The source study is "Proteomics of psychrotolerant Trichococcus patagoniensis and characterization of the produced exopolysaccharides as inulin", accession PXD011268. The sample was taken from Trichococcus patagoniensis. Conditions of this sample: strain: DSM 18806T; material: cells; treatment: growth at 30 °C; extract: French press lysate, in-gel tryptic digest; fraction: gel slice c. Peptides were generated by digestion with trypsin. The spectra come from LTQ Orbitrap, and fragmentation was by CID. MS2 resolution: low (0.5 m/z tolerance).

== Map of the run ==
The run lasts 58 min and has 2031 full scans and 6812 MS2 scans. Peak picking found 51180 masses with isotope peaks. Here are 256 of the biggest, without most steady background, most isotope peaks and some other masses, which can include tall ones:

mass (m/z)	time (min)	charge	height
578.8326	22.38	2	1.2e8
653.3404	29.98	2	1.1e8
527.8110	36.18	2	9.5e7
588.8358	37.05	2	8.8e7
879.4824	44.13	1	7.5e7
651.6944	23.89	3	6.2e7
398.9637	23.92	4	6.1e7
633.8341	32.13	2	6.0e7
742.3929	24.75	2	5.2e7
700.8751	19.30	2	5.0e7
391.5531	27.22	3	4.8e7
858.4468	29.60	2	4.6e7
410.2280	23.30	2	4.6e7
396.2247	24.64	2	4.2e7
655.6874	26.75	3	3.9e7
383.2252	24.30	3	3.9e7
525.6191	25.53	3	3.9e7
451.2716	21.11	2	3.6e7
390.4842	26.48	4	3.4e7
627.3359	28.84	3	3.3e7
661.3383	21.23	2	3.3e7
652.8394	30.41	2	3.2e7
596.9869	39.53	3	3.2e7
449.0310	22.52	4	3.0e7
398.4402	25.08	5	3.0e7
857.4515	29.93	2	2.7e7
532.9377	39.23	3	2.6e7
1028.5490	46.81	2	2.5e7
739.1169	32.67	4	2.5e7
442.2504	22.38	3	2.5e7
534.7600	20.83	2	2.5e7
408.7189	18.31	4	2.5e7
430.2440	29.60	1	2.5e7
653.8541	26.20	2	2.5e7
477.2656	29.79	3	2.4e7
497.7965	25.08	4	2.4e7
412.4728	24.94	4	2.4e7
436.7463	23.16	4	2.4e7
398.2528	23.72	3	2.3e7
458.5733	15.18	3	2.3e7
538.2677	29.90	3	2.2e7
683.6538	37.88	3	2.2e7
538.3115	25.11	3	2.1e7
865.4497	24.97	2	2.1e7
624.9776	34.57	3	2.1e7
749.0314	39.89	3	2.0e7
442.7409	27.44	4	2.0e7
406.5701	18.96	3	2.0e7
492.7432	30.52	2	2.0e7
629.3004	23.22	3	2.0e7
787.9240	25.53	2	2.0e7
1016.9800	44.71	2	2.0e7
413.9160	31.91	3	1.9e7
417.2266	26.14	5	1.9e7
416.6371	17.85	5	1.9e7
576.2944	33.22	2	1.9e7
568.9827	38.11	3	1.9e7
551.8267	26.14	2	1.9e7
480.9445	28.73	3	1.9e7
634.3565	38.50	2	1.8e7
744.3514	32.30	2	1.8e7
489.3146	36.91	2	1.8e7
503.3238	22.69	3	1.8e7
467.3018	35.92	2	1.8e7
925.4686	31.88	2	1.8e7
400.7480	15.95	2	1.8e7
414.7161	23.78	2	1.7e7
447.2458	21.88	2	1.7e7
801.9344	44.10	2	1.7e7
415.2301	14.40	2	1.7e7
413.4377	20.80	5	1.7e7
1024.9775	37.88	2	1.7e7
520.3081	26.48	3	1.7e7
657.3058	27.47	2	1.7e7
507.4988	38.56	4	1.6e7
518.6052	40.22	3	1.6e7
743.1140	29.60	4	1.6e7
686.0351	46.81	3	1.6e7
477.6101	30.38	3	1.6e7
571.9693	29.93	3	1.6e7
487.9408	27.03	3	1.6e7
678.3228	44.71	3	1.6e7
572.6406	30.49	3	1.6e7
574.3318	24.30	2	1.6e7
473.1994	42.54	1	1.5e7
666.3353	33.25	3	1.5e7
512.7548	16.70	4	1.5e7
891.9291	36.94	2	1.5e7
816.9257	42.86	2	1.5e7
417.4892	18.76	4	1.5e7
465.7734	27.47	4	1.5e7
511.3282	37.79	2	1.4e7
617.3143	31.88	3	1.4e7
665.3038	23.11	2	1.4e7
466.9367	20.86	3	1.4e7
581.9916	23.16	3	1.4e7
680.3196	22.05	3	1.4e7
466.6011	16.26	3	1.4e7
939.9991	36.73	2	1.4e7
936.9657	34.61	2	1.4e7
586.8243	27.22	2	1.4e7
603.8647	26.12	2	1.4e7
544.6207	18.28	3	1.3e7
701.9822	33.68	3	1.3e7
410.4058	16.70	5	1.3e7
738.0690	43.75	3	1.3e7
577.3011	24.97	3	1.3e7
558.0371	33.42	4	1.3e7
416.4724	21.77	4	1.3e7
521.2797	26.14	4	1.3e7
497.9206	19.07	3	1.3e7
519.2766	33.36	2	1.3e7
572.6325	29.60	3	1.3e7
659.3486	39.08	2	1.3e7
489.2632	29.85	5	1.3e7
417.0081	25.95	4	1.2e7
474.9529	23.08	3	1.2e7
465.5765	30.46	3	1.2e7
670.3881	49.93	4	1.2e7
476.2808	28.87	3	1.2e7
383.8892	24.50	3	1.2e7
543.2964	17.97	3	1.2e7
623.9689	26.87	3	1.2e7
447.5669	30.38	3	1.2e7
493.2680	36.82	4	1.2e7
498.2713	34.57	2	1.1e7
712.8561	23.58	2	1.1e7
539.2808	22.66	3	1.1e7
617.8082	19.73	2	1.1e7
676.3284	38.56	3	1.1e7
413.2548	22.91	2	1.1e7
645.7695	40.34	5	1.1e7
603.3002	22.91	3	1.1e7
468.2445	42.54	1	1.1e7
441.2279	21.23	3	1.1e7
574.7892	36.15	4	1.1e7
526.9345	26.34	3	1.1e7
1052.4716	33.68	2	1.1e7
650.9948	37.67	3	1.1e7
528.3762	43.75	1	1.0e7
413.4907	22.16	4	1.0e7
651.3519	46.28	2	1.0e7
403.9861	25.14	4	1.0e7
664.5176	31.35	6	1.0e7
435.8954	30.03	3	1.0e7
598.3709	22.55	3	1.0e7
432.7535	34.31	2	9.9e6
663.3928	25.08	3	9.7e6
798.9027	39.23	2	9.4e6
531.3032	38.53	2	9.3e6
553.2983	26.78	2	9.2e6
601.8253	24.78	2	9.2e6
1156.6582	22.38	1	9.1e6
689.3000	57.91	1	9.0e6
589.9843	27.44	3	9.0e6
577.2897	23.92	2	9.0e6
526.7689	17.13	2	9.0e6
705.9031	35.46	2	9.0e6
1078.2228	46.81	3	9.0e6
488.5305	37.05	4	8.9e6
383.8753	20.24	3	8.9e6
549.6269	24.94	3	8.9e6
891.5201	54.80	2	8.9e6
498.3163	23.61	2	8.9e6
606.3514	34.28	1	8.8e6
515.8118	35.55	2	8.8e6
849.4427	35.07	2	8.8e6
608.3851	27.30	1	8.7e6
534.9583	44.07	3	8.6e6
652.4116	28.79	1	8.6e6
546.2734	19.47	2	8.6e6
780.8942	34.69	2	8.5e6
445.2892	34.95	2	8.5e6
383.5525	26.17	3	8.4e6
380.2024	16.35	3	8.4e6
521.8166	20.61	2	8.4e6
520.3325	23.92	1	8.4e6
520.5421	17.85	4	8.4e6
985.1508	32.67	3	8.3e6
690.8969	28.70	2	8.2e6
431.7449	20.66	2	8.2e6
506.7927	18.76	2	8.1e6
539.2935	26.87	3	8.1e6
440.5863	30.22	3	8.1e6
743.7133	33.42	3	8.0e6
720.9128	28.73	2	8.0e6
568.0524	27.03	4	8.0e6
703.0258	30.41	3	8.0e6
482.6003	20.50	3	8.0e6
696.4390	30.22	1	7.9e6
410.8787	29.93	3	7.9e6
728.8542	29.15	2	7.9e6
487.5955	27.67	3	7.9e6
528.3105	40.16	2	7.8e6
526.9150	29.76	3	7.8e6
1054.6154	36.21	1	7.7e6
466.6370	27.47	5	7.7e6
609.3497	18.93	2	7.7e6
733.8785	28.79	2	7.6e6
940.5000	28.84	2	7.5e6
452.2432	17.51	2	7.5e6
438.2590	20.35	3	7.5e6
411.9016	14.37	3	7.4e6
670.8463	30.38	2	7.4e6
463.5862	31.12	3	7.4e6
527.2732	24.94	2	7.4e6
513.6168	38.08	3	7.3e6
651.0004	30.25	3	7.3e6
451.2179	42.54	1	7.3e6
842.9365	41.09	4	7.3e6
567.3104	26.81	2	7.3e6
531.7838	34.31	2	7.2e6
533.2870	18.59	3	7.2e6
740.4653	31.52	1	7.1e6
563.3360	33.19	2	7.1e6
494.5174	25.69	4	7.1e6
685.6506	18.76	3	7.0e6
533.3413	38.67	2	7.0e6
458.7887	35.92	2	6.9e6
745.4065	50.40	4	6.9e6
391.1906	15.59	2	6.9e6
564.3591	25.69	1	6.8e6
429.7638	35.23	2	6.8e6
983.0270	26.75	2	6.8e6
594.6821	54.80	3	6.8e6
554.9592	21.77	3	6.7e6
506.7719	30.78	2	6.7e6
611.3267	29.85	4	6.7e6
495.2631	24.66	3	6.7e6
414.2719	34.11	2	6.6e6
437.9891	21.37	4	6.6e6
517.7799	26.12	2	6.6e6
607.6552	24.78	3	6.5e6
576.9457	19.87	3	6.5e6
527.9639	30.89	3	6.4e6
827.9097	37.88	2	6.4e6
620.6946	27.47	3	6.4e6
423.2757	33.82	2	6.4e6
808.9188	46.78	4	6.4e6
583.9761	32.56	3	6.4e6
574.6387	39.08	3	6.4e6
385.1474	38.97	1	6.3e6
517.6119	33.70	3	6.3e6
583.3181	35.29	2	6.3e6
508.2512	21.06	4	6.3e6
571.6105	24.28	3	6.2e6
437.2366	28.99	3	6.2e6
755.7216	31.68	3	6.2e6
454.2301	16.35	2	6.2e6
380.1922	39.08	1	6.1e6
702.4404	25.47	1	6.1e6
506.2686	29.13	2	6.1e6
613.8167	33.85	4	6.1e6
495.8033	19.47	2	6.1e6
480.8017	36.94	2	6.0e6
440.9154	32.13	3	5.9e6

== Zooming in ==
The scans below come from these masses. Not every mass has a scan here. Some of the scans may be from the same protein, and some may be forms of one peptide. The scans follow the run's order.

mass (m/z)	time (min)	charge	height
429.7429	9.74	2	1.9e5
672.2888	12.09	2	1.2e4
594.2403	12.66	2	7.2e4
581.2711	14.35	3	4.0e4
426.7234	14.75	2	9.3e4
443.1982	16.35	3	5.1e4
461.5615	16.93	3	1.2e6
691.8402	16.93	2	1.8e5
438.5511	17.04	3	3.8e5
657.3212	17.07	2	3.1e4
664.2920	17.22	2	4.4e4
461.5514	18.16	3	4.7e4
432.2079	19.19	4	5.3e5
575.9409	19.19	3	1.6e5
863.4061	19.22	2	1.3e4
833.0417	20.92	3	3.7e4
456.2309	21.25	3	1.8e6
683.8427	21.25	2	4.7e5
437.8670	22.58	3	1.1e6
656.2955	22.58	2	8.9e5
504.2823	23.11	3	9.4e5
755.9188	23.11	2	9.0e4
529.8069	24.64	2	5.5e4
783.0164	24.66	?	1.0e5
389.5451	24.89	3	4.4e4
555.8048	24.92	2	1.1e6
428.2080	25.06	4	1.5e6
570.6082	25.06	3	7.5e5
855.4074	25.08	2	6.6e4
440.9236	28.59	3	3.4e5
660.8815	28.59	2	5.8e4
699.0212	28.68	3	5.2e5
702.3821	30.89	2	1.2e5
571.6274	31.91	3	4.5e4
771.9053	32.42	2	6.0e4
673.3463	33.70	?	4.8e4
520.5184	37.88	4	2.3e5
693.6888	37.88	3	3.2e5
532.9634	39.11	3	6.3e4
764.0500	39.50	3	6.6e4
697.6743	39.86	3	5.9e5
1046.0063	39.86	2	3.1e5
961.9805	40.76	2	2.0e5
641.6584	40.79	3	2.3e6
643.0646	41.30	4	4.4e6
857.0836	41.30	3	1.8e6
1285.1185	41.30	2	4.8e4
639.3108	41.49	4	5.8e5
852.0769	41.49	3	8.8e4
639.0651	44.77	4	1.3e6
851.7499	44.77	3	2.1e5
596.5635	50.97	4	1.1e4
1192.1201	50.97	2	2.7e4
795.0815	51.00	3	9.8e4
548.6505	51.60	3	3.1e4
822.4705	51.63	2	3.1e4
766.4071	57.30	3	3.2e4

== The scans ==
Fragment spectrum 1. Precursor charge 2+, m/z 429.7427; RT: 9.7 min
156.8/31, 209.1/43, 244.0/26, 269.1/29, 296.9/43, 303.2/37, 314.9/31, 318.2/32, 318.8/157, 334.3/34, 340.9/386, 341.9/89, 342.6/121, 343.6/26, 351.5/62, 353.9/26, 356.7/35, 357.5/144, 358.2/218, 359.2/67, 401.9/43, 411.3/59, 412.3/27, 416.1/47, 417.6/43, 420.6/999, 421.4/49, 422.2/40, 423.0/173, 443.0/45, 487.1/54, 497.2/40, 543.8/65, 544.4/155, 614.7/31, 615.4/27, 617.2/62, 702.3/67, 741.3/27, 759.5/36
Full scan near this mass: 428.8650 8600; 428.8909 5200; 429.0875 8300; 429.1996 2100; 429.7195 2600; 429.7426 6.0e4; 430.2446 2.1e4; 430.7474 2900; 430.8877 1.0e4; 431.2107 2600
Top hit: VGSAGAIQR
Estimated probability: 0.99
Alternatives: -
Fragment ions:
420.6  prec-H2O++
544.4  y5+
342.6  y7-H2O++
702.3  y7+
487.1  y4+
416.1  y3+
443.0  b6+
741.3  y8-H2O+
244.0  b3+

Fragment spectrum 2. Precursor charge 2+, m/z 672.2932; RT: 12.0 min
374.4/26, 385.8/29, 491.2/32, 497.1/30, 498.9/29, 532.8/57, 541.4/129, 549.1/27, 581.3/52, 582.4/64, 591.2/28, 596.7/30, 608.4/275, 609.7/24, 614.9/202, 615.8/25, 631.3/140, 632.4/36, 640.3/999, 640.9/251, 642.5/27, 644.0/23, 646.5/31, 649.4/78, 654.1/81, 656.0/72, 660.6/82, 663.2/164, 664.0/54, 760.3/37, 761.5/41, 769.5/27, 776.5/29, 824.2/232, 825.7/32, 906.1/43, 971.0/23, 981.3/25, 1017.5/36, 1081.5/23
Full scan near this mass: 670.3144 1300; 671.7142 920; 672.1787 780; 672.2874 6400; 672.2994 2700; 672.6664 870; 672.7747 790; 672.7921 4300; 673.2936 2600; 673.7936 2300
Top hit: DM(+15.99)TGVGMM(+15.99)DAKR
Estimated probability: 0.45
Alternatives: DM(+15.99)TGVGM(+15.99)MDAKR (confidence 0.40)
The doubt is over which residue is modified.
Fragment ions under the best match:
824.2  y7+
614.9  y11++
663.2  prec-H2O++
541.4  y10++
374.4  y3+
1081.5  y10+

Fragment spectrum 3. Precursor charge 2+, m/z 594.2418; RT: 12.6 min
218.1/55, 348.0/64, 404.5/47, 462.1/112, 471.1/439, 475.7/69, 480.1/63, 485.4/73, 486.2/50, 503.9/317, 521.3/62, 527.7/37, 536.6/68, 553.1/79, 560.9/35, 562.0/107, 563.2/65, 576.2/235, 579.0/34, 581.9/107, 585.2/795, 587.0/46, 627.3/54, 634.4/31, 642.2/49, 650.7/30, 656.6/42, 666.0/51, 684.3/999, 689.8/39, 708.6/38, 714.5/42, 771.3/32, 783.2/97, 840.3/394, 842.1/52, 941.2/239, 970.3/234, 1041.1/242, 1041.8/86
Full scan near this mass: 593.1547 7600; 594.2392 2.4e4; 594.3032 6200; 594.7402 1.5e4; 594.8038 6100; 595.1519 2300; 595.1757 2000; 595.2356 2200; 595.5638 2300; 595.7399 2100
Top hit: DMTGVGM(+15.99)M(+15.99)DAK
Estimated probability: 0.99
Alternatives: -
Fragment ions:
684.3  y6+
585.2  prec-H2O++
471.1  y9++
840.3  y8+
503.9  b5+
1041.1  b10+
941.2  y9+
970.3  b9+
462.1  y4-H2O+ or y9-H2O++
783.2  y7+
536.6  y10++
348.0  b3+
480.1  y4+
218.1  y2+
627.3  y5+
666.0  y6-H2O+
486.2  b5-H2O+

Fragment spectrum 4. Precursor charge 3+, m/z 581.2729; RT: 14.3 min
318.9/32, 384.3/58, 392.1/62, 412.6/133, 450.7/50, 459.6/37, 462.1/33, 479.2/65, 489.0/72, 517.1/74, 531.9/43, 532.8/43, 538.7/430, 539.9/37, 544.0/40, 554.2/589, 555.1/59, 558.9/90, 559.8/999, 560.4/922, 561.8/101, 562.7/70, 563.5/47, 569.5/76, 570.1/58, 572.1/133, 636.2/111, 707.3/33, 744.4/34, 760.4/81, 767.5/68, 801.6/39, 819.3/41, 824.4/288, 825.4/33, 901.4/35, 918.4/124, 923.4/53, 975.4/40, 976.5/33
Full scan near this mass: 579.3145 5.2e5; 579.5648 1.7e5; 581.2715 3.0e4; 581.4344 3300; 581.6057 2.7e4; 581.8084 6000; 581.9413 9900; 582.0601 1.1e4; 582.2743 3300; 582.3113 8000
Top hit: ELRDM(+15.99)TGVGMM(+15.99)DAKR
Estimated probability: 0.80
Alternatives: ELRDM(+15.99)TGVGM(+15.99)MDAKR (confidence 0.10)
The doubt is over which residue is modified.
Fragment ions under the best match:
554.2  b10++
538.7  y14+++
824.4  y7+
412.6  y7++
918.4  b8+
636.2  y5+
767.5  y6+
923.4  y8+
819.3  b7+
975.4  b9+
459.6  b8++
744.4  b6-H2O+
825.4  y7+ M+1
462.1  y8++

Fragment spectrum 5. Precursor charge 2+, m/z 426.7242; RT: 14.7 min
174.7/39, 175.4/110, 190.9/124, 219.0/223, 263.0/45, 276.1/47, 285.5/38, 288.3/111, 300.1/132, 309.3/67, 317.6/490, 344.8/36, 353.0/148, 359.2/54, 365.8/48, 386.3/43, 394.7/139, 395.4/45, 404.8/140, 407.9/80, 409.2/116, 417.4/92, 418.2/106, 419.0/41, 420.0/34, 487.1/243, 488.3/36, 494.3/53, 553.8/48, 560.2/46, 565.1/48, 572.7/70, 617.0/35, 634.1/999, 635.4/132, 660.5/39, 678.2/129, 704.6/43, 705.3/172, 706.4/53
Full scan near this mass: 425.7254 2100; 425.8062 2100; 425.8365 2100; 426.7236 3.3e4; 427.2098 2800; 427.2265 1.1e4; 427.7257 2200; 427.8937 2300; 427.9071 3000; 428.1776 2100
Top hit: FAM(+15.99)QAIR
Estimated probability: 0.99
Alternatives: -
Fragment ions:
634.1  y5+
317.6  y5++
487.1  y4+
219.0  b2+
705.3  y6+
353.0  y6++
678.2  b6+
190.9  a2+
288.3  y2+
417.4  prec-H2O++
359.2  y3+
706.4  y6+ M+1
494.3  b4+
565.1  b5+
488.3  y4+ M+1

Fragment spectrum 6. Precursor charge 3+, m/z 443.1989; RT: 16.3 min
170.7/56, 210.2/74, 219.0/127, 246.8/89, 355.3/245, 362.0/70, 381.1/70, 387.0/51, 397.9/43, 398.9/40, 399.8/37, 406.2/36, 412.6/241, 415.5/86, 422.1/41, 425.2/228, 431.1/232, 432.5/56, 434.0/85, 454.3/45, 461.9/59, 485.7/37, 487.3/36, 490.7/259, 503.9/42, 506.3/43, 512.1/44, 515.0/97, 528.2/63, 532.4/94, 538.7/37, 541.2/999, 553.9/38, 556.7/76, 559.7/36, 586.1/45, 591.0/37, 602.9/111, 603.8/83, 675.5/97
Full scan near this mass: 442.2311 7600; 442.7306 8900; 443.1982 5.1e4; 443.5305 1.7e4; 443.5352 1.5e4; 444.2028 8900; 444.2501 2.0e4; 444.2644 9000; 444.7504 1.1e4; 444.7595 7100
Top hit: DMTGVGMM(+15.99)DAKR
Estimated probability: 0.50
Alternatives: DMTGVGM(+15.99)MDAKR (confidence 0.40)
The doubt is over which residue is modified.
Fragment ions under the best match:
541.2  y10++
490.7  y9++
412.6  y7++
219.0  a2+
532.4  y10-H2O++

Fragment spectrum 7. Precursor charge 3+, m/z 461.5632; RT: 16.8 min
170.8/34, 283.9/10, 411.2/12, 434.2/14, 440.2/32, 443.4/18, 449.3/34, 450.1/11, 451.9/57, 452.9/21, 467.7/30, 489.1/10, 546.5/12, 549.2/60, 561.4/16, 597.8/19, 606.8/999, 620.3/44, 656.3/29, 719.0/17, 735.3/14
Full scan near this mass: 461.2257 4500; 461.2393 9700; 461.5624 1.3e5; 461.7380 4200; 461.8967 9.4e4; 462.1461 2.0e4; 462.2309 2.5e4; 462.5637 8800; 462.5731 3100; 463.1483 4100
Top hit: AVDYLRENGM(+15.99)AK
Estimated probability: 0.90
Alternatives: -
Fragment ions:
606.8  y10++
549.2  y9++
449.3  b4+
467.7  y8++
656.3  y11++
450.1  b4+ M+1

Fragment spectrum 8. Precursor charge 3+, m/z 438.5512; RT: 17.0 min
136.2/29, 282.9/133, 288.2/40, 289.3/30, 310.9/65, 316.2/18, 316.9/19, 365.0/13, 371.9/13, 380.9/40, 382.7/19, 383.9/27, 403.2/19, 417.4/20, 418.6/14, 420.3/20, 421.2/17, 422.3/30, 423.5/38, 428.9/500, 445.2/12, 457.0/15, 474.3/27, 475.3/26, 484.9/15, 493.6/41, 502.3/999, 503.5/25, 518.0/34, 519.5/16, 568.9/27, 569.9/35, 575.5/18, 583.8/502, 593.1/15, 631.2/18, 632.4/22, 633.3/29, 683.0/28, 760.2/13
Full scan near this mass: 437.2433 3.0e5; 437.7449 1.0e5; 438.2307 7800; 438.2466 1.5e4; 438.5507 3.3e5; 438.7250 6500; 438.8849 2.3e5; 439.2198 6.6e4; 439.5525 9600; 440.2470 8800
Top hit: FYNEELDKQK
Estimated probability: 0.99
Alternatives: -
Fragment ions:
502.3  y8++
583.8  y9++
282.9  a2+
310.9  b2+
518.0  y4+
683.0  b5+

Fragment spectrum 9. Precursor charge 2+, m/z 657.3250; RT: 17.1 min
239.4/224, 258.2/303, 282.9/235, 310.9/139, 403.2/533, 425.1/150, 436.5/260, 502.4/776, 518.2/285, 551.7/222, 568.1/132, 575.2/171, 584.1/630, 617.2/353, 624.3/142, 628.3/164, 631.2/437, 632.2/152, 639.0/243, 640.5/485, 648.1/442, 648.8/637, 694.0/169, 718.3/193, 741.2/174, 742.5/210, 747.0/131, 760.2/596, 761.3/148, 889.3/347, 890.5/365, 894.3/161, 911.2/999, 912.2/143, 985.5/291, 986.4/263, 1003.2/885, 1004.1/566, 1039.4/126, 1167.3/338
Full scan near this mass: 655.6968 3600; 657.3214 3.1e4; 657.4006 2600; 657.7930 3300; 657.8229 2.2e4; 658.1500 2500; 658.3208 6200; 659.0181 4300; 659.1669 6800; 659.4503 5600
Same neutral mass as scan 8, at another charge and at about the same time. Shared peaks include that scan's b2+, y4+ and y8++.
Top hit: FYNEELDKQK
Estimated probability: 0.99
Alternatives: -
Fragment ions:
911.2  b7+
1003.2  y8+
502.4  y8++
584.1  y9++ or b9++
760.2  y6+
1004.1  y8+ M+1
403.2  y3+
648.1  prec-H2O++
631.2  y5+
889.3  y7+
1167.3  b9+
518.2  y4+
282.9  a2+
632.2  y5+ M+1
425.1  b3+
761.3  y6+ M+1
912.2  b7+ M+1
310.9  b2+
1039.4  b8+

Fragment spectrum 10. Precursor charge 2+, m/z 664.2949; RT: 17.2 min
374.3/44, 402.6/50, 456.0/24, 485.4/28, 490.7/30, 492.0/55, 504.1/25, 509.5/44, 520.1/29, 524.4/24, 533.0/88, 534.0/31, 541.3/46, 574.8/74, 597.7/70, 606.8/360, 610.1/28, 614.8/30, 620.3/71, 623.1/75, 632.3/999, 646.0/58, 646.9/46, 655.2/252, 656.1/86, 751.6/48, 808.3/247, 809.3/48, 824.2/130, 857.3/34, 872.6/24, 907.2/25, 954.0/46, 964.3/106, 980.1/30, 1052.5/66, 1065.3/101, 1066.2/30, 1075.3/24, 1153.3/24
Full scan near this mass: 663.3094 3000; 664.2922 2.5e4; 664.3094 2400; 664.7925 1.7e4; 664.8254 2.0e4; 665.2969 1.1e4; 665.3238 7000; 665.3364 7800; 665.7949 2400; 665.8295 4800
Top hit: DM(+15.99)TGVGMMDAKR
Estimated probability: 0.80
Alternatives: DMTGVGM(+15.99)MDAKR (confidence 0.15)
The doubt is over which residue is modified.
Fragment ions under the best match:
606.8  y11++
655.2  prec-H2O++
808.3  y7+
964.3  y9+
1065.3  y10+
533.0  y10++
620.3  y5+
809.3  y7+ M+1
374.3  y3+
1066.2  y10+ M+1
520.1  b5+
1153.3  b11+

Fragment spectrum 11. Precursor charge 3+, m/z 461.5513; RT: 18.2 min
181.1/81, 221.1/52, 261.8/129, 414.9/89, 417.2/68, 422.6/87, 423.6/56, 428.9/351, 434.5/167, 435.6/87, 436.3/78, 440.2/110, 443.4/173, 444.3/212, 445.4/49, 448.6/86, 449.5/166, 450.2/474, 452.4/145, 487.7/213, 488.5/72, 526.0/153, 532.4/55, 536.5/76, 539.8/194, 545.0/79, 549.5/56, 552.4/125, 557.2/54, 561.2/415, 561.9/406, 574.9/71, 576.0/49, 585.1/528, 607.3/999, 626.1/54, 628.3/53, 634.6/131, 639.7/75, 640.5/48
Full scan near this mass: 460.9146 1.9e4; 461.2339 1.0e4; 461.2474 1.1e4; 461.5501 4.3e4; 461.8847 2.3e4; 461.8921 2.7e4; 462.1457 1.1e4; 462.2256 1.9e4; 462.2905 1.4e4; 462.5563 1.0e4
Top hit: NM(+15.99)FGYTGTYKGK
Estimated probability: 0.90
Alternatives: -
Fragment ions:
561.2  y10++
487.7  y9++
634.6  y11++
552.4  y10-H2O++

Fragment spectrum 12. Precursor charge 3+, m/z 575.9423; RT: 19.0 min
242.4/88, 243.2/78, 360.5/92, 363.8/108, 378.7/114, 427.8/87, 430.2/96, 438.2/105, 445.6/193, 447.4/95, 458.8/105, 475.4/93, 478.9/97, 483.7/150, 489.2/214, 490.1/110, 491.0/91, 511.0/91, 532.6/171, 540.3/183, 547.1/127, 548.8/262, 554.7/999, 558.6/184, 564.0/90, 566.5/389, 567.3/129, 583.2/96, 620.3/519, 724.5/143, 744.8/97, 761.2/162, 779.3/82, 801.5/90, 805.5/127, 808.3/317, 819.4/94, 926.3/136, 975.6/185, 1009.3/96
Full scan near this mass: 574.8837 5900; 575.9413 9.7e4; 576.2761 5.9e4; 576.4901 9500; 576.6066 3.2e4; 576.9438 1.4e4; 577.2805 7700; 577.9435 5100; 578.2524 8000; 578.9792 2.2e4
Top hit: ELRDM(+15.99)TGVGMMDAKR
Estimated probability: 0.90
Alternatives: -
Fragment ions:
620.3  y5+
808.3  y7+
489.2  y4+
975.6  b9+
819.4  b7+

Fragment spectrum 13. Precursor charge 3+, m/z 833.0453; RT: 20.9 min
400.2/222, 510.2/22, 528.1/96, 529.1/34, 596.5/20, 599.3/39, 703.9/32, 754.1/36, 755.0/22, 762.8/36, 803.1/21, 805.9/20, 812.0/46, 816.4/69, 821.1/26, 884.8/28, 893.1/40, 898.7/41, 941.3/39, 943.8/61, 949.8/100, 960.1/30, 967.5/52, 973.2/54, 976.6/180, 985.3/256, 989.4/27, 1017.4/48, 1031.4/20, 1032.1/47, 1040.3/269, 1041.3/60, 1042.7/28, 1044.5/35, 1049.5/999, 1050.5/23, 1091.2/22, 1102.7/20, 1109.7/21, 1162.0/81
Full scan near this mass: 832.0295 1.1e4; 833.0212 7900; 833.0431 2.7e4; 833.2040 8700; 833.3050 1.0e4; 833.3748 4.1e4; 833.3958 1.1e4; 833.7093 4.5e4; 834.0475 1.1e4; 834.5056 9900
Top hit: TGGERSDTWTSQM(+15.99)ANM(+15.99)LAQPQR
Estimated probability: 0.90
Alternatives: -
Fragment ions:
1049.5  b19++
1040.3  b19-H2O++
985.3  b18++
400.2  y3+
976.6  b18-H2O++
949.8  b17++
528.1  y4+
1162.0  b21++
599.3  y5+
762.8  b14++
1044.5  y9+
529.1  y4+ M+1
703.9  y12++
510.2  y4-H2O+

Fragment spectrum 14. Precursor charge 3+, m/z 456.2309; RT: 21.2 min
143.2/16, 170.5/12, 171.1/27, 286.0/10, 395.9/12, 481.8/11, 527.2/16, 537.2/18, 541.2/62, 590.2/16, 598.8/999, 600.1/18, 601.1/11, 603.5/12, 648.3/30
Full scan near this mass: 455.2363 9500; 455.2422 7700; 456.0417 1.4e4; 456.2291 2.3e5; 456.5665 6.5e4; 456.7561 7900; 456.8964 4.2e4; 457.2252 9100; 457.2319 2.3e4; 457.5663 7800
Relative to scan 7, this peptide measures about 16.00 Da lighter. Shifted by that mass, divided by the ion's charge: that scan's y9++ to 541.2, y10++ to 598.8, y11++ to 648.3.
Top hit: AVDYLRENGMAK
Estimated probability: 0.90
Alternatives: -
Fragment ions:
598.8  y10++
541.2  y9++
648.3  y11++
171.1  b2+

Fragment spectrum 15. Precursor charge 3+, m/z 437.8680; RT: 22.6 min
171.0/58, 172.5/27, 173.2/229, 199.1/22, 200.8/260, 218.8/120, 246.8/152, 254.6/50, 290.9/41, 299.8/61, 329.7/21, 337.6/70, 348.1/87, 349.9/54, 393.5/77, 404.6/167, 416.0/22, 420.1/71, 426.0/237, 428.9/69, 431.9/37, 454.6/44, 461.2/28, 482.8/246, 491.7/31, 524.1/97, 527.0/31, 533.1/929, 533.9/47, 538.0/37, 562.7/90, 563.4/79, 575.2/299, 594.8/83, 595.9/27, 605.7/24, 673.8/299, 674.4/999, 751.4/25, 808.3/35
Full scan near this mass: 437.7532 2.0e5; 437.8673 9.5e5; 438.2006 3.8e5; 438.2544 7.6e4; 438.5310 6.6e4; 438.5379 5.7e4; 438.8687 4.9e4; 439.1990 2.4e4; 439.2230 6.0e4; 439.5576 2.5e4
Relative to scan 3, the neutral mass is about 124.11 Da heavier. The peaks in common include that scan's b3+. Shifted by that mass, divided by the ion's charge: that scan's y5+ to 751.4 (y6+ here), y6+ to 808.3 (y7+ here), y9++ to 533.1 (y10++ here).
Top hit: DMTGVGMMDAKR
Estimated probability: 0.90
Alternatives: -
Fragment ions:
533.1  y10++
482.8  y9++
404.6  y7++
246.8  b2+
348.1  b3+
808.3  y7+
751.4  y6+

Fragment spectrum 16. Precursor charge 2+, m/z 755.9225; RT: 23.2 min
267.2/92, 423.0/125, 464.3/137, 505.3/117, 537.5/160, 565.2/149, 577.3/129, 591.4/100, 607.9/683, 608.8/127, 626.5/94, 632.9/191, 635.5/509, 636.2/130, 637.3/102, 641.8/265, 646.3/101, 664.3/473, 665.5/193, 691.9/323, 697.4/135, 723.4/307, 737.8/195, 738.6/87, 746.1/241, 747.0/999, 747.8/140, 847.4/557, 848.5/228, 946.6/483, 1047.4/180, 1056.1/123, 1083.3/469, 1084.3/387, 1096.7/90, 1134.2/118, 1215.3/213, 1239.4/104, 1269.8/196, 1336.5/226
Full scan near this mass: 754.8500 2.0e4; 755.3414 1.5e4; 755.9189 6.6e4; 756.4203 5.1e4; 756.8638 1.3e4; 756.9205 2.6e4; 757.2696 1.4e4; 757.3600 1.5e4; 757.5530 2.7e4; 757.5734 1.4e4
Top hit: KLSVHVGNVLSSDR
Estimated probability: 0.99
Alternatives: -
Fragment ions:
747.0  prec-H2O++
847.4  y8+
635.5  y12++
946.6  y9+
664.3  b6+
1083.3  y10+
1084.3  y10+ M+1
691.9  y13++
848.5  y8+ M+1
1336.5  b13+
1047.4  b10+
565.2  b5+
464.3  y4+
577.3  y5+
646.3  b6-H2O+

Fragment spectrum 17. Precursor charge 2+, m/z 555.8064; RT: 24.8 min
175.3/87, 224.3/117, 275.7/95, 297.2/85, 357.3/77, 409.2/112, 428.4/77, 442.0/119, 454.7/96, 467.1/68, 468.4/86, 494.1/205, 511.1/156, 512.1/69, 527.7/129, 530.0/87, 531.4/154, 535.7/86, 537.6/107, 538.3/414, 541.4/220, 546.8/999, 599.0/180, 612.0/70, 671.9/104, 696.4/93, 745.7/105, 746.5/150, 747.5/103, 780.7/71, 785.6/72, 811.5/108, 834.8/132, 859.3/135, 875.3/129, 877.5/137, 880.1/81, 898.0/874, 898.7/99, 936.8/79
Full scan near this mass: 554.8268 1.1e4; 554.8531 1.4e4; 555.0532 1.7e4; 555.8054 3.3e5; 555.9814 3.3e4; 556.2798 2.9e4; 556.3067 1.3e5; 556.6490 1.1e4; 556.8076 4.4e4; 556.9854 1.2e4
Top hit: VLSDIATYTK
Estimated probability: 0.55
Alternatives: -
Fragment ions:
546.8  prec-H2O++
898.0  y8+
811.5  y7+
696.4  y6+

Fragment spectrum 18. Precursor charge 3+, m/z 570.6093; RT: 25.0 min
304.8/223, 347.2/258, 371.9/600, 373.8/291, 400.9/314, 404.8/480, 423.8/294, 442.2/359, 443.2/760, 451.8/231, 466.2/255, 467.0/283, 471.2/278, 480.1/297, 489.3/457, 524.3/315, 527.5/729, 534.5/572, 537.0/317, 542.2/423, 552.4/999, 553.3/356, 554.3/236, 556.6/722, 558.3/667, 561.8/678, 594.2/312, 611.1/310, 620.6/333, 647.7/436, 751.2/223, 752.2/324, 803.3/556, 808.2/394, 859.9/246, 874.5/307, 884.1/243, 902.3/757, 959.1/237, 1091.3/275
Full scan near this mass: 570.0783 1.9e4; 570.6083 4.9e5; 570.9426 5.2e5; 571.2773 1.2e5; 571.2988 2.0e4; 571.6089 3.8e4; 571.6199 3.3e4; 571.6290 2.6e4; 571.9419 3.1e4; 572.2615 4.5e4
Compared with scan 12, this peptide measures about 16.00 Da lighter. The peaks in common include that scan's y4+ and y7+. Moved by the same mass: that scan's b7+ to 803.3.
Top hit: ELRDMTGVGMMDAKR
Estimated probability: 0.90
Alternatives: -
Fragment ions:
902.3  b8+
803.3  b7+
404.8  y7++
489.3  y4+
808.2  y7+
611.1  b11++
480.1  b9++
373.8  b6++
471.2  y4-H2O+ or b9-H2O++
451.8  b8++
751.2  y6+

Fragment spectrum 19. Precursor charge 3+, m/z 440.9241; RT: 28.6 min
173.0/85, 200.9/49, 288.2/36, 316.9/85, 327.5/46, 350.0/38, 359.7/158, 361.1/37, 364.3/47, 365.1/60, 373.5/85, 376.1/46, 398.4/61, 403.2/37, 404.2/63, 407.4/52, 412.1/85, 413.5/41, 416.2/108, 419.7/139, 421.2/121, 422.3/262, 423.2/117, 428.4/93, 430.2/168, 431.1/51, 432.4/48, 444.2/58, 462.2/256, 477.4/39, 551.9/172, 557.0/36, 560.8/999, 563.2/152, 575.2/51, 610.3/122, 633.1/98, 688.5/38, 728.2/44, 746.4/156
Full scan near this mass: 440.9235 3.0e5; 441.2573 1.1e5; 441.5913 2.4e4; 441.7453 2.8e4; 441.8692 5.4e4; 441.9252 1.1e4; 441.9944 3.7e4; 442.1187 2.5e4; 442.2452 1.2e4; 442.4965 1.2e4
Top hit: TVREM(+15.99)LLTLTK
Estimated probability: 0.99
Alternatives: -
Fragment ions:
560.8  y9++
462.2  y4+
551.9  y9-H2O++
430.2  b7++
746.4  b6+
610.3  y10++
421.2  b7-H2O++
633.1  b5+
373.5  b6++
316.9  b5++
173.0  a2+
444.2  y4-H2O+
575.2  y5+
200.9  b2+
688.5  y6+
361.1  y3+
288.2  y5++

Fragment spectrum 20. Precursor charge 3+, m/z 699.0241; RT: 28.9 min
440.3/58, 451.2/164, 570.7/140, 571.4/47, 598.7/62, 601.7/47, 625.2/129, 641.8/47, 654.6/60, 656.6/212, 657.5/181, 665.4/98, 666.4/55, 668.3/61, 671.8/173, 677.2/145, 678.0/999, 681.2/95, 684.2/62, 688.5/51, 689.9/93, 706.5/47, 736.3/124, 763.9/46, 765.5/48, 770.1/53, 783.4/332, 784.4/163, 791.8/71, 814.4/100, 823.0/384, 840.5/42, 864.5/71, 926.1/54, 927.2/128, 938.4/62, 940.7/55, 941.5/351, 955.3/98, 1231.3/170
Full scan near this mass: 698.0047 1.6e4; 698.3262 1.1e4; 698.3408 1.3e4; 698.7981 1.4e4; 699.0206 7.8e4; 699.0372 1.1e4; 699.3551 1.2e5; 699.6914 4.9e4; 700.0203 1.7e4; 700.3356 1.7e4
Top hit: RALVEVDGDM(+15.99)EKAVDYLR
Estimated probability: 0.99
Alternatives: -
Fragment ions:
823.0  b15++
783.4  b7+
656.6  y11++
671.8  b12-NH3++ or b12-H2O++
1231.3  b11+
451.2  y3+
784.4  b7+ M+1
570.7  y9++
736.3  y6+
955.3  b9+
665.4  y5+
864.5  y7+
938.4  b9-NH3+
668.3  b6+
440.3  b4+
666.4  y5+ M+1
763.9  y13++
840.5  b8+

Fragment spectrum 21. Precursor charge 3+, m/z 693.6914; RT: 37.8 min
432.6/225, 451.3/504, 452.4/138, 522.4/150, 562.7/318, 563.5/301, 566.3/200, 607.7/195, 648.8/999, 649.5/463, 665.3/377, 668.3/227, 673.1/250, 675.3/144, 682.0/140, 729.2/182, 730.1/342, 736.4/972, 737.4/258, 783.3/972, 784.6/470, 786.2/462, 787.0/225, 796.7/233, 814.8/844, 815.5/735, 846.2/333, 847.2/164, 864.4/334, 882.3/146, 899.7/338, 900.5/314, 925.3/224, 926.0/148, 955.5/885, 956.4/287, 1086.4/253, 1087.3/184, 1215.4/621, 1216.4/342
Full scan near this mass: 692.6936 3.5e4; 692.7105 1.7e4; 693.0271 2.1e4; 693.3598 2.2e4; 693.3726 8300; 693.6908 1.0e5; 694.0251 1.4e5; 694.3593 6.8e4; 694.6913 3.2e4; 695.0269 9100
Against scan 20, this peptide measures about 16.00 Da lighter. Shared peaks include that scan's b6+, b7+, b9+, y3+, y5+, y6+ and y7+. Shifted by that mass, divided by the ion's charge: scan 20's b11+ to 1215.4, b15++ to 814.8, y9++ to 562.7, y11++ to 648.8.
Top hit: RALVEVDGDMEKAVDYLR
Estimated probability: 0.99
Alternatives: -
Fragment ions:
648.8  y11++
736.4  y6+
783.3  b7+
955.5  b9+
814.8  b15++
1215.4  b11+
451.3  y3+
665.3  y5+
1216.4  b11+ M+1
864.4  y7+
562.7  y9++
956.4  b9+ M+1
737.4  y6+ M+1
1086.4  b10+
668.3  b6+
432.6  y7++
566.3  y4+
1087.3  b10+ M+1
452.4  y3+ M+1

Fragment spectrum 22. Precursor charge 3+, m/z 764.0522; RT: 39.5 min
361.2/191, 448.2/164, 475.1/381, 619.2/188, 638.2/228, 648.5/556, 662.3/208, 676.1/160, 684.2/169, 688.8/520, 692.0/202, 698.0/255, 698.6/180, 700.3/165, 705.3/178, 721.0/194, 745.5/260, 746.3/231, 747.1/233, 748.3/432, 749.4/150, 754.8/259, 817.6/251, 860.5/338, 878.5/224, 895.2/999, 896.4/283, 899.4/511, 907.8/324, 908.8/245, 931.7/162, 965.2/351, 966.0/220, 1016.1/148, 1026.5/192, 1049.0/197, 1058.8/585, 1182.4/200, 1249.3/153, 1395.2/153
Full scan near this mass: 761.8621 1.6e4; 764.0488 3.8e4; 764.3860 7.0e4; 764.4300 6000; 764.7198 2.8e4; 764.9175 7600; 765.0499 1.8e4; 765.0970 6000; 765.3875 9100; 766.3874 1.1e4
Top hit: AKYIAETYLENVEQYNSVR
Estimated probability: 0.99
Alternatives: -
Fragment ions:
895.2  y7+
1058.8  b18++
648.5  b11++
748.3  y12-H2O++ or y6-H2O+
475.1  y4+
965.2  b16++
907.8  y15++
896.4  y7+ M+1
638.2  y5+
1182.4  b10+
361.2  y3+
619.2  y10++
698.6  b12++
448.2  y7++ or a4+
676.1  y11++ or b6+

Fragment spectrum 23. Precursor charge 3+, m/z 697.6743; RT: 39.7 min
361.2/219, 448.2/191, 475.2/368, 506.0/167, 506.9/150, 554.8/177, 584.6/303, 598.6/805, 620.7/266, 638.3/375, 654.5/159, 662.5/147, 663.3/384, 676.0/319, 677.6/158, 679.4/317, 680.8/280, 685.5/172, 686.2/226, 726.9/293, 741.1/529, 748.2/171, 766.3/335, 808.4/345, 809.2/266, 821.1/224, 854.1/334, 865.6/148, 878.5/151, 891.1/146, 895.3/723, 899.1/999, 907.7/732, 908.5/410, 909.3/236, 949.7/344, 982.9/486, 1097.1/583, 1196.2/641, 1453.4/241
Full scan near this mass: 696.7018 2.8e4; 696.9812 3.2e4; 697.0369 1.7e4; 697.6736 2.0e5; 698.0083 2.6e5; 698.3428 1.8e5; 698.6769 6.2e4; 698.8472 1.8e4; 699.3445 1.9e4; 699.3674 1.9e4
Relative to scan 22, the neutral mass is about 199.13 Da lighter. Recurring here: scan 22's y3+, y4+, y5+, y7+ and y15++. Shifted by that mass, divided by the ion's charge: that scan's b12++ to 598.6 (b10++ here), b16++ to 865.6 (b14++ here).
Top hit: YIAETYLENVEQYNSVR
Estimated probability: 0.99
Alternatives: -
Fragment ions:
598.6  b10++
907.7  y15++
895.3  y7+
741.1  b6+
663.3  b11++
638.3  y5+
475.2  y4+
949.7  b16-H2O++
766.3  y6+
854.1  b7+
676.0  y11++
1453.4  b12+
361.2  y3+
448.2  y7++
554.8  y9++
748.2  y6-H2O+ or y12-H2O++
865.6  b14++

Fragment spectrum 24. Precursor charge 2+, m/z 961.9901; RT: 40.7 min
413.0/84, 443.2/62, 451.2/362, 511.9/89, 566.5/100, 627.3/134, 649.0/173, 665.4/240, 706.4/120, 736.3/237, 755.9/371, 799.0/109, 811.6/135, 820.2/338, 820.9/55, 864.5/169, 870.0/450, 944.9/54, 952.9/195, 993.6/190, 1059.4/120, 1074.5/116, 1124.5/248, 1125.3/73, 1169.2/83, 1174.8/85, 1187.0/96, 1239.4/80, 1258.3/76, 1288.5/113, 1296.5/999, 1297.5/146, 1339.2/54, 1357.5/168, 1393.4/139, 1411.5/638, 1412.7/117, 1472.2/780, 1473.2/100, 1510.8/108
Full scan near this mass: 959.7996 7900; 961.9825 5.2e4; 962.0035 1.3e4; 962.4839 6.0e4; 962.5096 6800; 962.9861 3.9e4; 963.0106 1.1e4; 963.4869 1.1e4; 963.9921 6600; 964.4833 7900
Against scan 21, this peptide measures about 156.09 Da lighter. The peaks in common include that scan's y3+, y5+, y6+, y7+ and y11++. Shifted by that mass: scan 21's b7+ to 627.3 (b6+ here), b11+ to 1059.4 (b10+ here).
Top hit: ALVEVDGDMEKAVDYLR
Estimated probability: 0.99
Alternatives: -
Fragment ions:
1296.5  y11+
1411.5  y12+
870.0  y15++
755.9  y13++
451.2  y3+
820.2  y14++
1124.5  y9+
665.4  y5+
736.3  y6+
952.9  prec-H2O++
993.6  y8+
649.0  y11++
864.5  y7+
1357.5  b13+
1297.5  y11+ M+1
627.3  b6+
1059.4  b10+
706.4  y12++
1412.7  y12+ M+1
1510.8  y13+
413.0  b4+
1258.3  b12+
1125.3  y9+ M+1

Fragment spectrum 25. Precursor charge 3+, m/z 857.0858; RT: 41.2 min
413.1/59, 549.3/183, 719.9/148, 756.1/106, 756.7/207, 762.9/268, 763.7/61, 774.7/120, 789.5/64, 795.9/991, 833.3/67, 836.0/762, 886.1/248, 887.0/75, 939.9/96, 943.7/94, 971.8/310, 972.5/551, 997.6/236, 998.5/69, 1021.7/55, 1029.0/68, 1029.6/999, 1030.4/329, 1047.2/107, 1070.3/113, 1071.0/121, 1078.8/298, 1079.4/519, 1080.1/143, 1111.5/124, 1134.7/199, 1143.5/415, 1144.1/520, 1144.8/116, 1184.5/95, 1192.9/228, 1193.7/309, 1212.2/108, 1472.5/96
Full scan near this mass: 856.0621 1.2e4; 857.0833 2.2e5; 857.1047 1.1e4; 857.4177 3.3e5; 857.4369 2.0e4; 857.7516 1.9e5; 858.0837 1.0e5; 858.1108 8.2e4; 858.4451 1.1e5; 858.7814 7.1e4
Against scan 24, this peptide measures about 646.27 Da heavier. The peaks in common include that scan's b4+. Moved by the same mass, divided by the ion's charge: scan 24's y11++ to 971.8 (y17++ here), y12++ to 1029.6 (y18++ here), y13++ to 1079.4 (y19++ here), y14++ to 1143.5 (y20++ here), y15++ to 1192.9 (y21++ here).
Top hit: ALVEVDGDMEKAVDYLRENGM(+15.99)AK
Estimated probability: 0.85
Alternatives: -
Fragment ions:
1029.6  y18++
795.9  y21+++
1079.4  y19++
1143.5  y20++
971.8  y17++
762.9  y20+++
886.1  y15++
1192.9  y21++
1134.7  y20-H2O++
549.3  y9++
719.9  y19+++
1070.3  y19-H2O++
1212.2  b22++
756.1  y13++
1472.5  b14+
1184.5  y21-NH3++ or y21-H2O++
943.7  y16++
833.3  y22+++
413.1  b4+

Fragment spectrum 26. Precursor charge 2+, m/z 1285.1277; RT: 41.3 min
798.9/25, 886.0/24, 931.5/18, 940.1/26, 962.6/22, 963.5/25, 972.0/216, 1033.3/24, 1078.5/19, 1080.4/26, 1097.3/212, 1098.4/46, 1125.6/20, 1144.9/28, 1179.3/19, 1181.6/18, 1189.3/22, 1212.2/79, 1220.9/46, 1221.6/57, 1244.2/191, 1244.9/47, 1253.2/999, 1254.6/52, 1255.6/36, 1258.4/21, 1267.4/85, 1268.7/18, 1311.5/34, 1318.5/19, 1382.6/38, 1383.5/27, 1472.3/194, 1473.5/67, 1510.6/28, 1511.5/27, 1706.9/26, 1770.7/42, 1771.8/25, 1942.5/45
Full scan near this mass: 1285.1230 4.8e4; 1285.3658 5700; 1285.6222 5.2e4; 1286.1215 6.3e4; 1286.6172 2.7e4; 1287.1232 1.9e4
Same neutral mass as scan 25, in a different charge state and at about the same time. The peaks in common include that scan's b14+, y15++ and y17++.
Top hit: ALVEVDGDMEKAVDYLRENGM(+15.99)AK
Estimated probability: 0.90
Alternatives: -
Fragment ions:
972.0  y17++
1097.3  y9+
1472.3  b14+
1473.5  b14+ M+1
1098.4  y9+ M+1
1942.5  y17+
1770.7  y15+
1382.6  y12+
1311.5  y11+
1510.6  y13+
1511.5  y13+ M+1
1383.5  y12+ M+1
1080.4  y9-NH3+
1771.8  y15+ M+1
886.0  y15++
1258.4  b12+

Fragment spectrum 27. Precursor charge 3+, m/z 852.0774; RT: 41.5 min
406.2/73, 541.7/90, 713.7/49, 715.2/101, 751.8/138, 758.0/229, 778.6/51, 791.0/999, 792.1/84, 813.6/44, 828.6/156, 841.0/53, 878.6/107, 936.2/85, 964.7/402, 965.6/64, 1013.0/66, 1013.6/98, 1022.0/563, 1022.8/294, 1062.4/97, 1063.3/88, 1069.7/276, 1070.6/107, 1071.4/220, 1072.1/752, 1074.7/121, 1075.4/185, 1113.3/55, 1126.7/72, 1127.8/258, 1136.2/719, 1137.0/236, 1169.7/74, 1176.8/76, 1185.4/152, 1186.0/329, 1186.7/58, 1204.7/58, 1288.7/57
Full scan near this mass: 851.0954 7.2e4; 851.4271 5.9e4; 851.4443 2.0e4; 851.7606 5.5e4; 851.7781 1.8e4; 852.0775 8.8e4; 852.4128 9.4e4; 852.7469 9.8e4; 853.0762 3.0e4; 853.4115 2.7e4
Against scan 25, this peptide measures about 15.03 Da lighter. Shifted by that mass, divided by the ion's charge: that scan's b22++ to 1204.7, y9++ to 541.7, y15++ to 878.6, y16++ to 936.2, y17++ to 964.7.
Top hit: ALVEVDGDMEKAVDYLREN(+0.98)GMAK
Estimated probability: 0.85
Alternatives: -
Fragment ions:
791.0  y21+++
1136.2  y20++
1022.0  y18++
964.7  y17++
1186.0  y21++
758.0  y20+++
1071.4  y19++
1075.4  b19++
828.6  y22+++
878.6  y15++
1062.4  y19-H2O++
541.7  y9++
936.2  y16++
1176.8  y21-H2O++
406.2  y4+
1013.0  y18-H2O++
1204.7  b22++

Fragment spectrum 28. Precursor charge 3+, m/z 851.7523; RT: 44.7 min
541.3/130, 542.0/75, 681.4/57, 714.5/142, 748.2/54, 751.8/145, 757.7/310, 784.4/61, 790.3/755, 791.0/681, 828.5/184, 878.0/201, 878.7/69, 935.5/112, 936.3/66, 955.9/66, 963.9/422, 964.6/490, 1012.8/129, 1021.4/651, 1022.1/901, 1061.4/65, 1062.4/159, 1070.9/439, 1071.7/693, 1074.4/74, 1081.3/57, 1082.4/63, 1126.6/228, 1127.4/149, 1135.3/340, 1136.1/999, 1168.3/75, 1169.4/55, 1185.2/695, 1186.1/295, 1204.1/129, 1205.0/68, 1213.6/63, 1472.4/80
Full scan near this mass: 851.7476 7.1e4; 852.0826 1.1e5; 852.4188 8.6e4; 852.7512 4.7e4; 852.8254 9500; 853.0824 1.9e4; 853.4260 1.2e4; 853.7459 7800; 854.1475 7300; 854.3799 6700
Relative to scan 27, the neutral mass is about 0.98 Da lighter. Recurring here: that scan's y9++, y20+++ and y22+++.
Top hit: ALVEVDGDMEKAVDYLRENGMAK
Estimated probability: 0.99
Alternatives: -
Fragment ions:
1185.2  y21++
1021.4  y18++
1070.9  y19++
963.9  y17++
1135.3  y20++
757.7  y20+++
1126.6  y20-H2O++
878.0  y15++
828.5  y22+++
1062.4  y19-H2O++ or y19-NH3++
714.5  y19+++
541.3  y9++
1012.8  y18-H2O++ or y18-NH3++
1204.1  b22++
935.5  y16++
1074.4  b19++
1081.3  y9+
681.4  y18+++
748.2  y13++

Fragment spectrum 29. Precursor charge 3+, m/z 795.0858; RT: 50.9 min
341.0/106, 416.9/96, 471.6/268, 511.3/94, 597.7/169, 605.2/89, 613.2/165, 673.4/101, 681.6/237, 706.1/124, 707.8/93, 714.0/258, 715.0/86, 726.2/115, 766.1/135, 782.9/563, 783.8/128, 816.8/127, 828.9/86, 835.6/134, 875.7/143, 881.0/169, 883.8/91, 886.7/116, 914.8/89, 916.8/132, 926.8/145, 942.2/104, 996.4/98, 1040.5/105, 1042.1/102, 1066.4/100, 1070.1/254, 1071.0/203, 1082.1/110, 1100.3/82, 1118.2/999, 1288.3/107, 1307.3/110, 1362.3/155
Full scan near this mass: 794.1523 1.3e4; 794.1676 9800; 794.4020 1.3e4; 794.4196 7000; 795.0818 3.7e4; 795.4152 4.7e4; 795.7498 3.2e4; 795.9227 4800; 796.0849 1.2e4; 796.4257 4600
Top hit: ALALLTISDHILTGEETTAEER
Estimated probability: 0.90
Alternatives: -
Fragment ions:
881.0  b17-H2O++
835.6  y7+ or y15-H2O++
706.1  y6+
1040.5  b20++
511.3  y9++
605.2  y5+
1100.3  y20++

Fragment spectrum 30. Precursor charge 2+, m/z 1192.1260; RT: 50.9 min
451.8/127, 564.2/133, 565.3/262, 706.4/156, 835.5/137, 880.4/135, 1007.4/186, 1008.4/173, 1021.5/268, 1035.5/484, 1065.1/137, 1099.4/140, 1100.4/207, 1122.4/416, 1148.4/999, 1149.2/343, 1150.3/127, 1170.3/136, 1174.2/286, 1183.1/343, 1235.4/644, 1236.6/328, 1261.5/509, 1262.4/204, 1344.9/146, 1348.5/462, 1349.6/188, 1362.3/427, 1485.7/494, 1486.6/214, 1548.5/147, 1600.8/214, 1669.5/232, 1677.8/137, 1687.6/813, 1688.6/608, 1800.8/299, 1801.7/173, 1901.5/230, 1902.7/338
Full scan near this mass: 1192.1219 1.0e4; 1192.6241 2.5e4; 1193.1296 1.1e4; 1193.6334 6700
Top hit: ALALLTISDHILTGEETTAEER
Estimated probability: 0.99
Alternatives: -
Fragment ions:
1148.4  b11+
1687.6  y15+
1235.4  y11+
1688.6  y15+ M+1
1261.5  b12+
1485.7  y13+
1035.5  b10+
1348.5  y12+
1122.4  y10+
1149.2  b11+ M+1
1183.1  prec-H2O++
1236.6  y11+ M+1
1800.8  y16+
1021.5  y9+
565.3  b6-H2O+
1669.5  y15-H2O+
1901.5  y17+
1486.6  y13+ M+1
1600.8  y14+
1100.4  y20++
1262.4  b12+ M+1
1349.6  y12+ M+1
1007.4  a10+
1801.7  y16+ M+1
706.4  y6+
835.5  y7+ or y15-H2O++
1677.8  b16+
880.4  b9-H2O+

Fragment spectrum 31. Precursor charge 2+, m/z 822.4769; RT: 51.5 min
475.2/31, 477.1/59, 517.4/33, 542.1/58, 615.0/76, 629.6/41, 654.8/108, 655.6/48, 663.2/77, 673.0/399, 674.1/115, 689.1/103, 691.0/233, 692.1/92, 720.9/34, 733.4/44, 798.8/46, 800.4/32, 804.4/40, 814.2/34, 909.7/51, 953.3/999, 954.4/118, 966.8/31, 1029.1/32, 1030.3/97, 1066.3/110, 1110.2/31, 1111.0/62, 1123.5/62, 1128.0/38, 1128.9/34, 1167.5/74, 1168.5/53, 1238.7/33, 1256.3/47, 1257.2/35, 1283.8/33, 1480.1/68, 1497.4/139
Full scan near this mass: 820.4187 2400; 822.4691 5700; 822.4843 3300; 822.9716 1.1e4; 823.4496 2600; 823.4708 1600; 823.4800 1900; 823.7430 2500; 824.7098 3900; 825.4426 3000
Top hit: FTIDTLPQIVQQLK
Estimated probability: 0.99
Alternatives: -
Fragment ions:
953.3  y8+
673.0  b6-H2O+
691.0  b6+
1497.4  b13+
954.4  y8+ M+1
674.1  b6-H2O+ M+1
1066.3  y9+
689.1  y12-H2O++
692.1  b6+ M+1
663.2  a6+
615.0  y5+
1167.5  y10+
1168.5  y10+ M+1
1256.3  b11+
1257.2  b11+ M+1
1029.1  b9+
1110.2  b10-H2O+

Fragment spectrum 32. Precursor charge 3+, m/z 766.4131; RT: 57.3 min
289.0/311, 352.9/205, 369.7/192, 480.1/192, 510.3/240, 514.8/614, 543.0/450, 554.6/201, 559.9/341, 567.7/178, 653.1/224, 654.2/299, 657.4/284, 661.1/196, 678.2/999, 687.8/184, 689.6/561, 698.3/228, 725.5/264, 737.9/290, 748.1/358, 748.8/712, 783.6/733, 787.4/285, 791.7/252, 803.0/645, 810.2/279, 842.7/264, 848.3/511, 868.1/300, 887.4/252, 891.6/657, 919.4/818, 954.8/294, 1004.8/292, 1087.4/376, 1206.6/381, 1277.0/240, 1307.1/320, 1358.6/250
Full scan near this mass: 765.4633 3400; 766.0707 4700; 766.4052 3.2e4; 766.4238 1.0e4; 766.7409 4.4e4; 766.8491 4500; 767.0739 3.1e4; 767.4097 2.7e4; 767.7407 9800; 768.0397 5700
Top hit: LADYGVLAVEM(+15.99)EAAGLYLLAAK
Estimated probability: 0.90
Alternatives: -
Fragment ions:
678.2  y6+
919.4  y9+
783.6  y15++
891.6  b17++
689.6  b13++
848.3  y8+
748.1  y14++
559.9  y11++
289.0  y3+
654.2  b12++
1004.8  b19++
810.2  b16++
725.5  b14++
698.3  y13++
661.1  y6-NH3+

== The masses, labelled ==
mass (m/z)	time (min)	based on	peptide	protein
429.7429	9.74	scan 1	VGSAGAIQR	deoD
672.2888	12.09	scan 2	DM(+15.99)TGVGMM(+15.99)DAKR (site uncertain)	tsf
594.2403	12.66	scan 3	DMTGVGM(+15.99)M(+15.99)DAK	tsf
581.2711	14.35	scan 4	ELRDM(+15.99)TGVGMM(+15.99)DAKR (site uncertain)	tsf
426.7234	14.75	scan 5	FAM(+15.99)QAIR	Agmatinase (A0A2T5IMV2)
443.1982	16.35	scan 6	DMTGVGMM(+15.99)DAKR (site uncertain)	tsf
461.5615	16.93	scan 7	AVDYLRENGM(+15.99)AK	tsf
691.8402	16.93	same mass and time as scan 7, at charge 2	AVDYLRENGM(+15.99)AK	tsf
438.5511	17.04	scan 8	FYNEELDKQK	deoD
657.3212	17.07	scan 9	FYNEELDKQK	deoD
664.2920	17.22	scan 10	DM(+15.99)TGVGMMDAKR (site uncertain)	tsf
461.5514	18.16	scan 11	NM(+15.99)FGYTGTYKGK	deoD
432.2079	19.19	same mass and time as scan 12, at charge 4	ELRDM(+15.99)TGVGMMDAKR	tsf
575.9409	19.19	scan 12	ELRDM(+15.99)TGVGMMDAKR	tsf
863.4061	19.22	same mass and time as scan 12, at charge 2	ELRDM(+15.99)TGVGMMDAKR	tsf
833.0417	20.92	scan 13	TGGERSDTWTSQM(+15.99)ANM(+15.99)LAQPQR	FMN reductase (NADPH) (A0A2T5IGL7)
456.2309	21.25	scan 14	AVDYLRENGMAK	tsf
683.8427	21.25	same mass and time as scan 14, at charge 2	AVDYLRENGMAK	tsf
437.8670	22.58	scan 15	DMTGVGMMDAKR	tsf
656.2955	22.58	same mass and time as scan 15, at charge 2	DMTGVGMMDAKR	tsf
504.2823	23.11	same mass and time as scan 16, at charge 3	KLSVHVGNVLSSDR	deoD
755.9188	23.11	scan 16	KLSVHVGNVLSSDR	deoD
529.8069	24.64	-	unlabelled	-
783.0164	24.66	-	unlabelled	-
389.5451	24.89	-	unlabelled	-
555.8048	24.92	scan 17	VLSDIATYTK (uncertain)	Agmatinase (A0A2T5IMV2), if the peptide is right
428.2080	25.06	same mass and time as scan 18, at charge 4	ELRDMTGVGMMDAKR	tsf
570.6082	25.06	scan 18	ELRDMTGVGMMDAKR	tsf
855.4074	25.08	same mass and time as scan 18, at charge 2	ELRDMTGVGMMDAKR	tsf
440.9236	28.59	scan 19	TVREM(+15.99)LLTLTK	Agmatinase (A0A2T5IMV2)
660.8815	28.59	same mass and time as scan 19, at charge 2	TVREM(+15.99)LLTLTK	Agmatinase (A0A2T5IMV2)
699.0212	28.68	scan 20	RALVEVDGDM(+15.99)EKAVDYLR	tsf
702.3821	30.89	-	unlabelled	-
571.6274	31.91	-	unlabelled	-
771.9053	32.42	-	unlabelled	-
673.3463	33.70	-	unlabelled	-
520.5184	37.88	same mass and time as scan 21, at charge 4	RALVEVDGDMEKAVDYLR	tsf
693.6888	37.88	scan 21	RALVEVDGDMEKAVDYLR	tsf
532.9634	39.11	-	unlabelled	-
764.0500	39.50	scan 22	AKYIAETYLENVEQYNSVR	deoD
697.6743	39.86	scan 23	YIAETYLENVEQYNSVR	deoD
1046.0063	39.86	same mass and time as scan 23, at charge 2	YIAETYLENVEQYNSVR	deoD
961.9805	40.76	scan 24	ALVEVDGDMEKAVDYLR	tsf
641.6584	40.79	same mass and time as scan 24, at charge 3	ALVEVDGDMEKAVDYLR	tsf
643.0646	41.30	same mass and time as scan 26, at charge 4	ALVEVDGDMEKAVDYLRENGM(+15.99)AK	tsf
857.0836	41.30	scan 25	ALVEVDGDMEKAVDYLRENGM(+15.99)AK	tsf
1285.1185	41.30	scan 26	ALVEVDGDMEKAVDYLRENGM(+15.99)AK	tsf
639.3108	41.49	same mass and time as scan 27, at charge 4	ALVEVDGDMEKAVDYLREN(+0.98)GMAK	tsf
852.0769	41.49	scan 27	ALVEVDGDMEKAVDYLREN(+0.98)GMAK	tsf
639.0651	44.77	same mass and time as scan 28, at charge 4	ALVEVDGDMEKAVDYLRENGMAK	tsf
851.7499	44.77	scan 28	ALVEVDGDMEKAVDYLRENGMAK	tsf
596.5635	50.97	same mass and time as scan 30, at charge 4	ALALLTISDHILTGEETTAEER	deoD
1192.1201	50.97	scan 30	ALALLTISDHILTGEETTAEER	deoD
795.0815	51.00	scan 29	ALALLTISDHILTGEETTAEER	deoD
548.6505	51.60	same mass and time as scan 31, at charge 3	FTIDTLPQIVQQLK	Agmatinase (A0A2T5IMV2)
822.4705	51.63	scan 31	FTIDTLPQIVQQLK	Agmatinase (A0A2T5IMV2)
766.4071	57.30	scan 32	LADYGVLAVEM(+15.99)EAAGLYLLAAK	deoD

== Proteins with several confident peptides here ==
- Scans 1, 8, 9, 11, 16, 22, 23, 29, 30 and 32: 8 peptides of Purine nucleoside phosphorylase DeoD-type (deoD, A0A2T5IKW3). These scans cover residues 25-55, 88-96, 146-191 and 196-217 of its 233 residues.
- Scans 2, 3, 4, 6, 7, 10, 12, 14, 15, 18, 20, 21, 24, 25, 26, 27 and 28: 7 peptides of Elongation factor Ts (tsf, A0A2T5IK99). These scans cover residues 11-48 of its 293 residues.
- Scans 5, 19 and 31: 3 peptides of Agmatinase (C8U37_10538, A0A2T5IMV2). These scans cover residues 41-47, 190-203 and 275-285 of its 285 residues. Scan 17 may belong here too.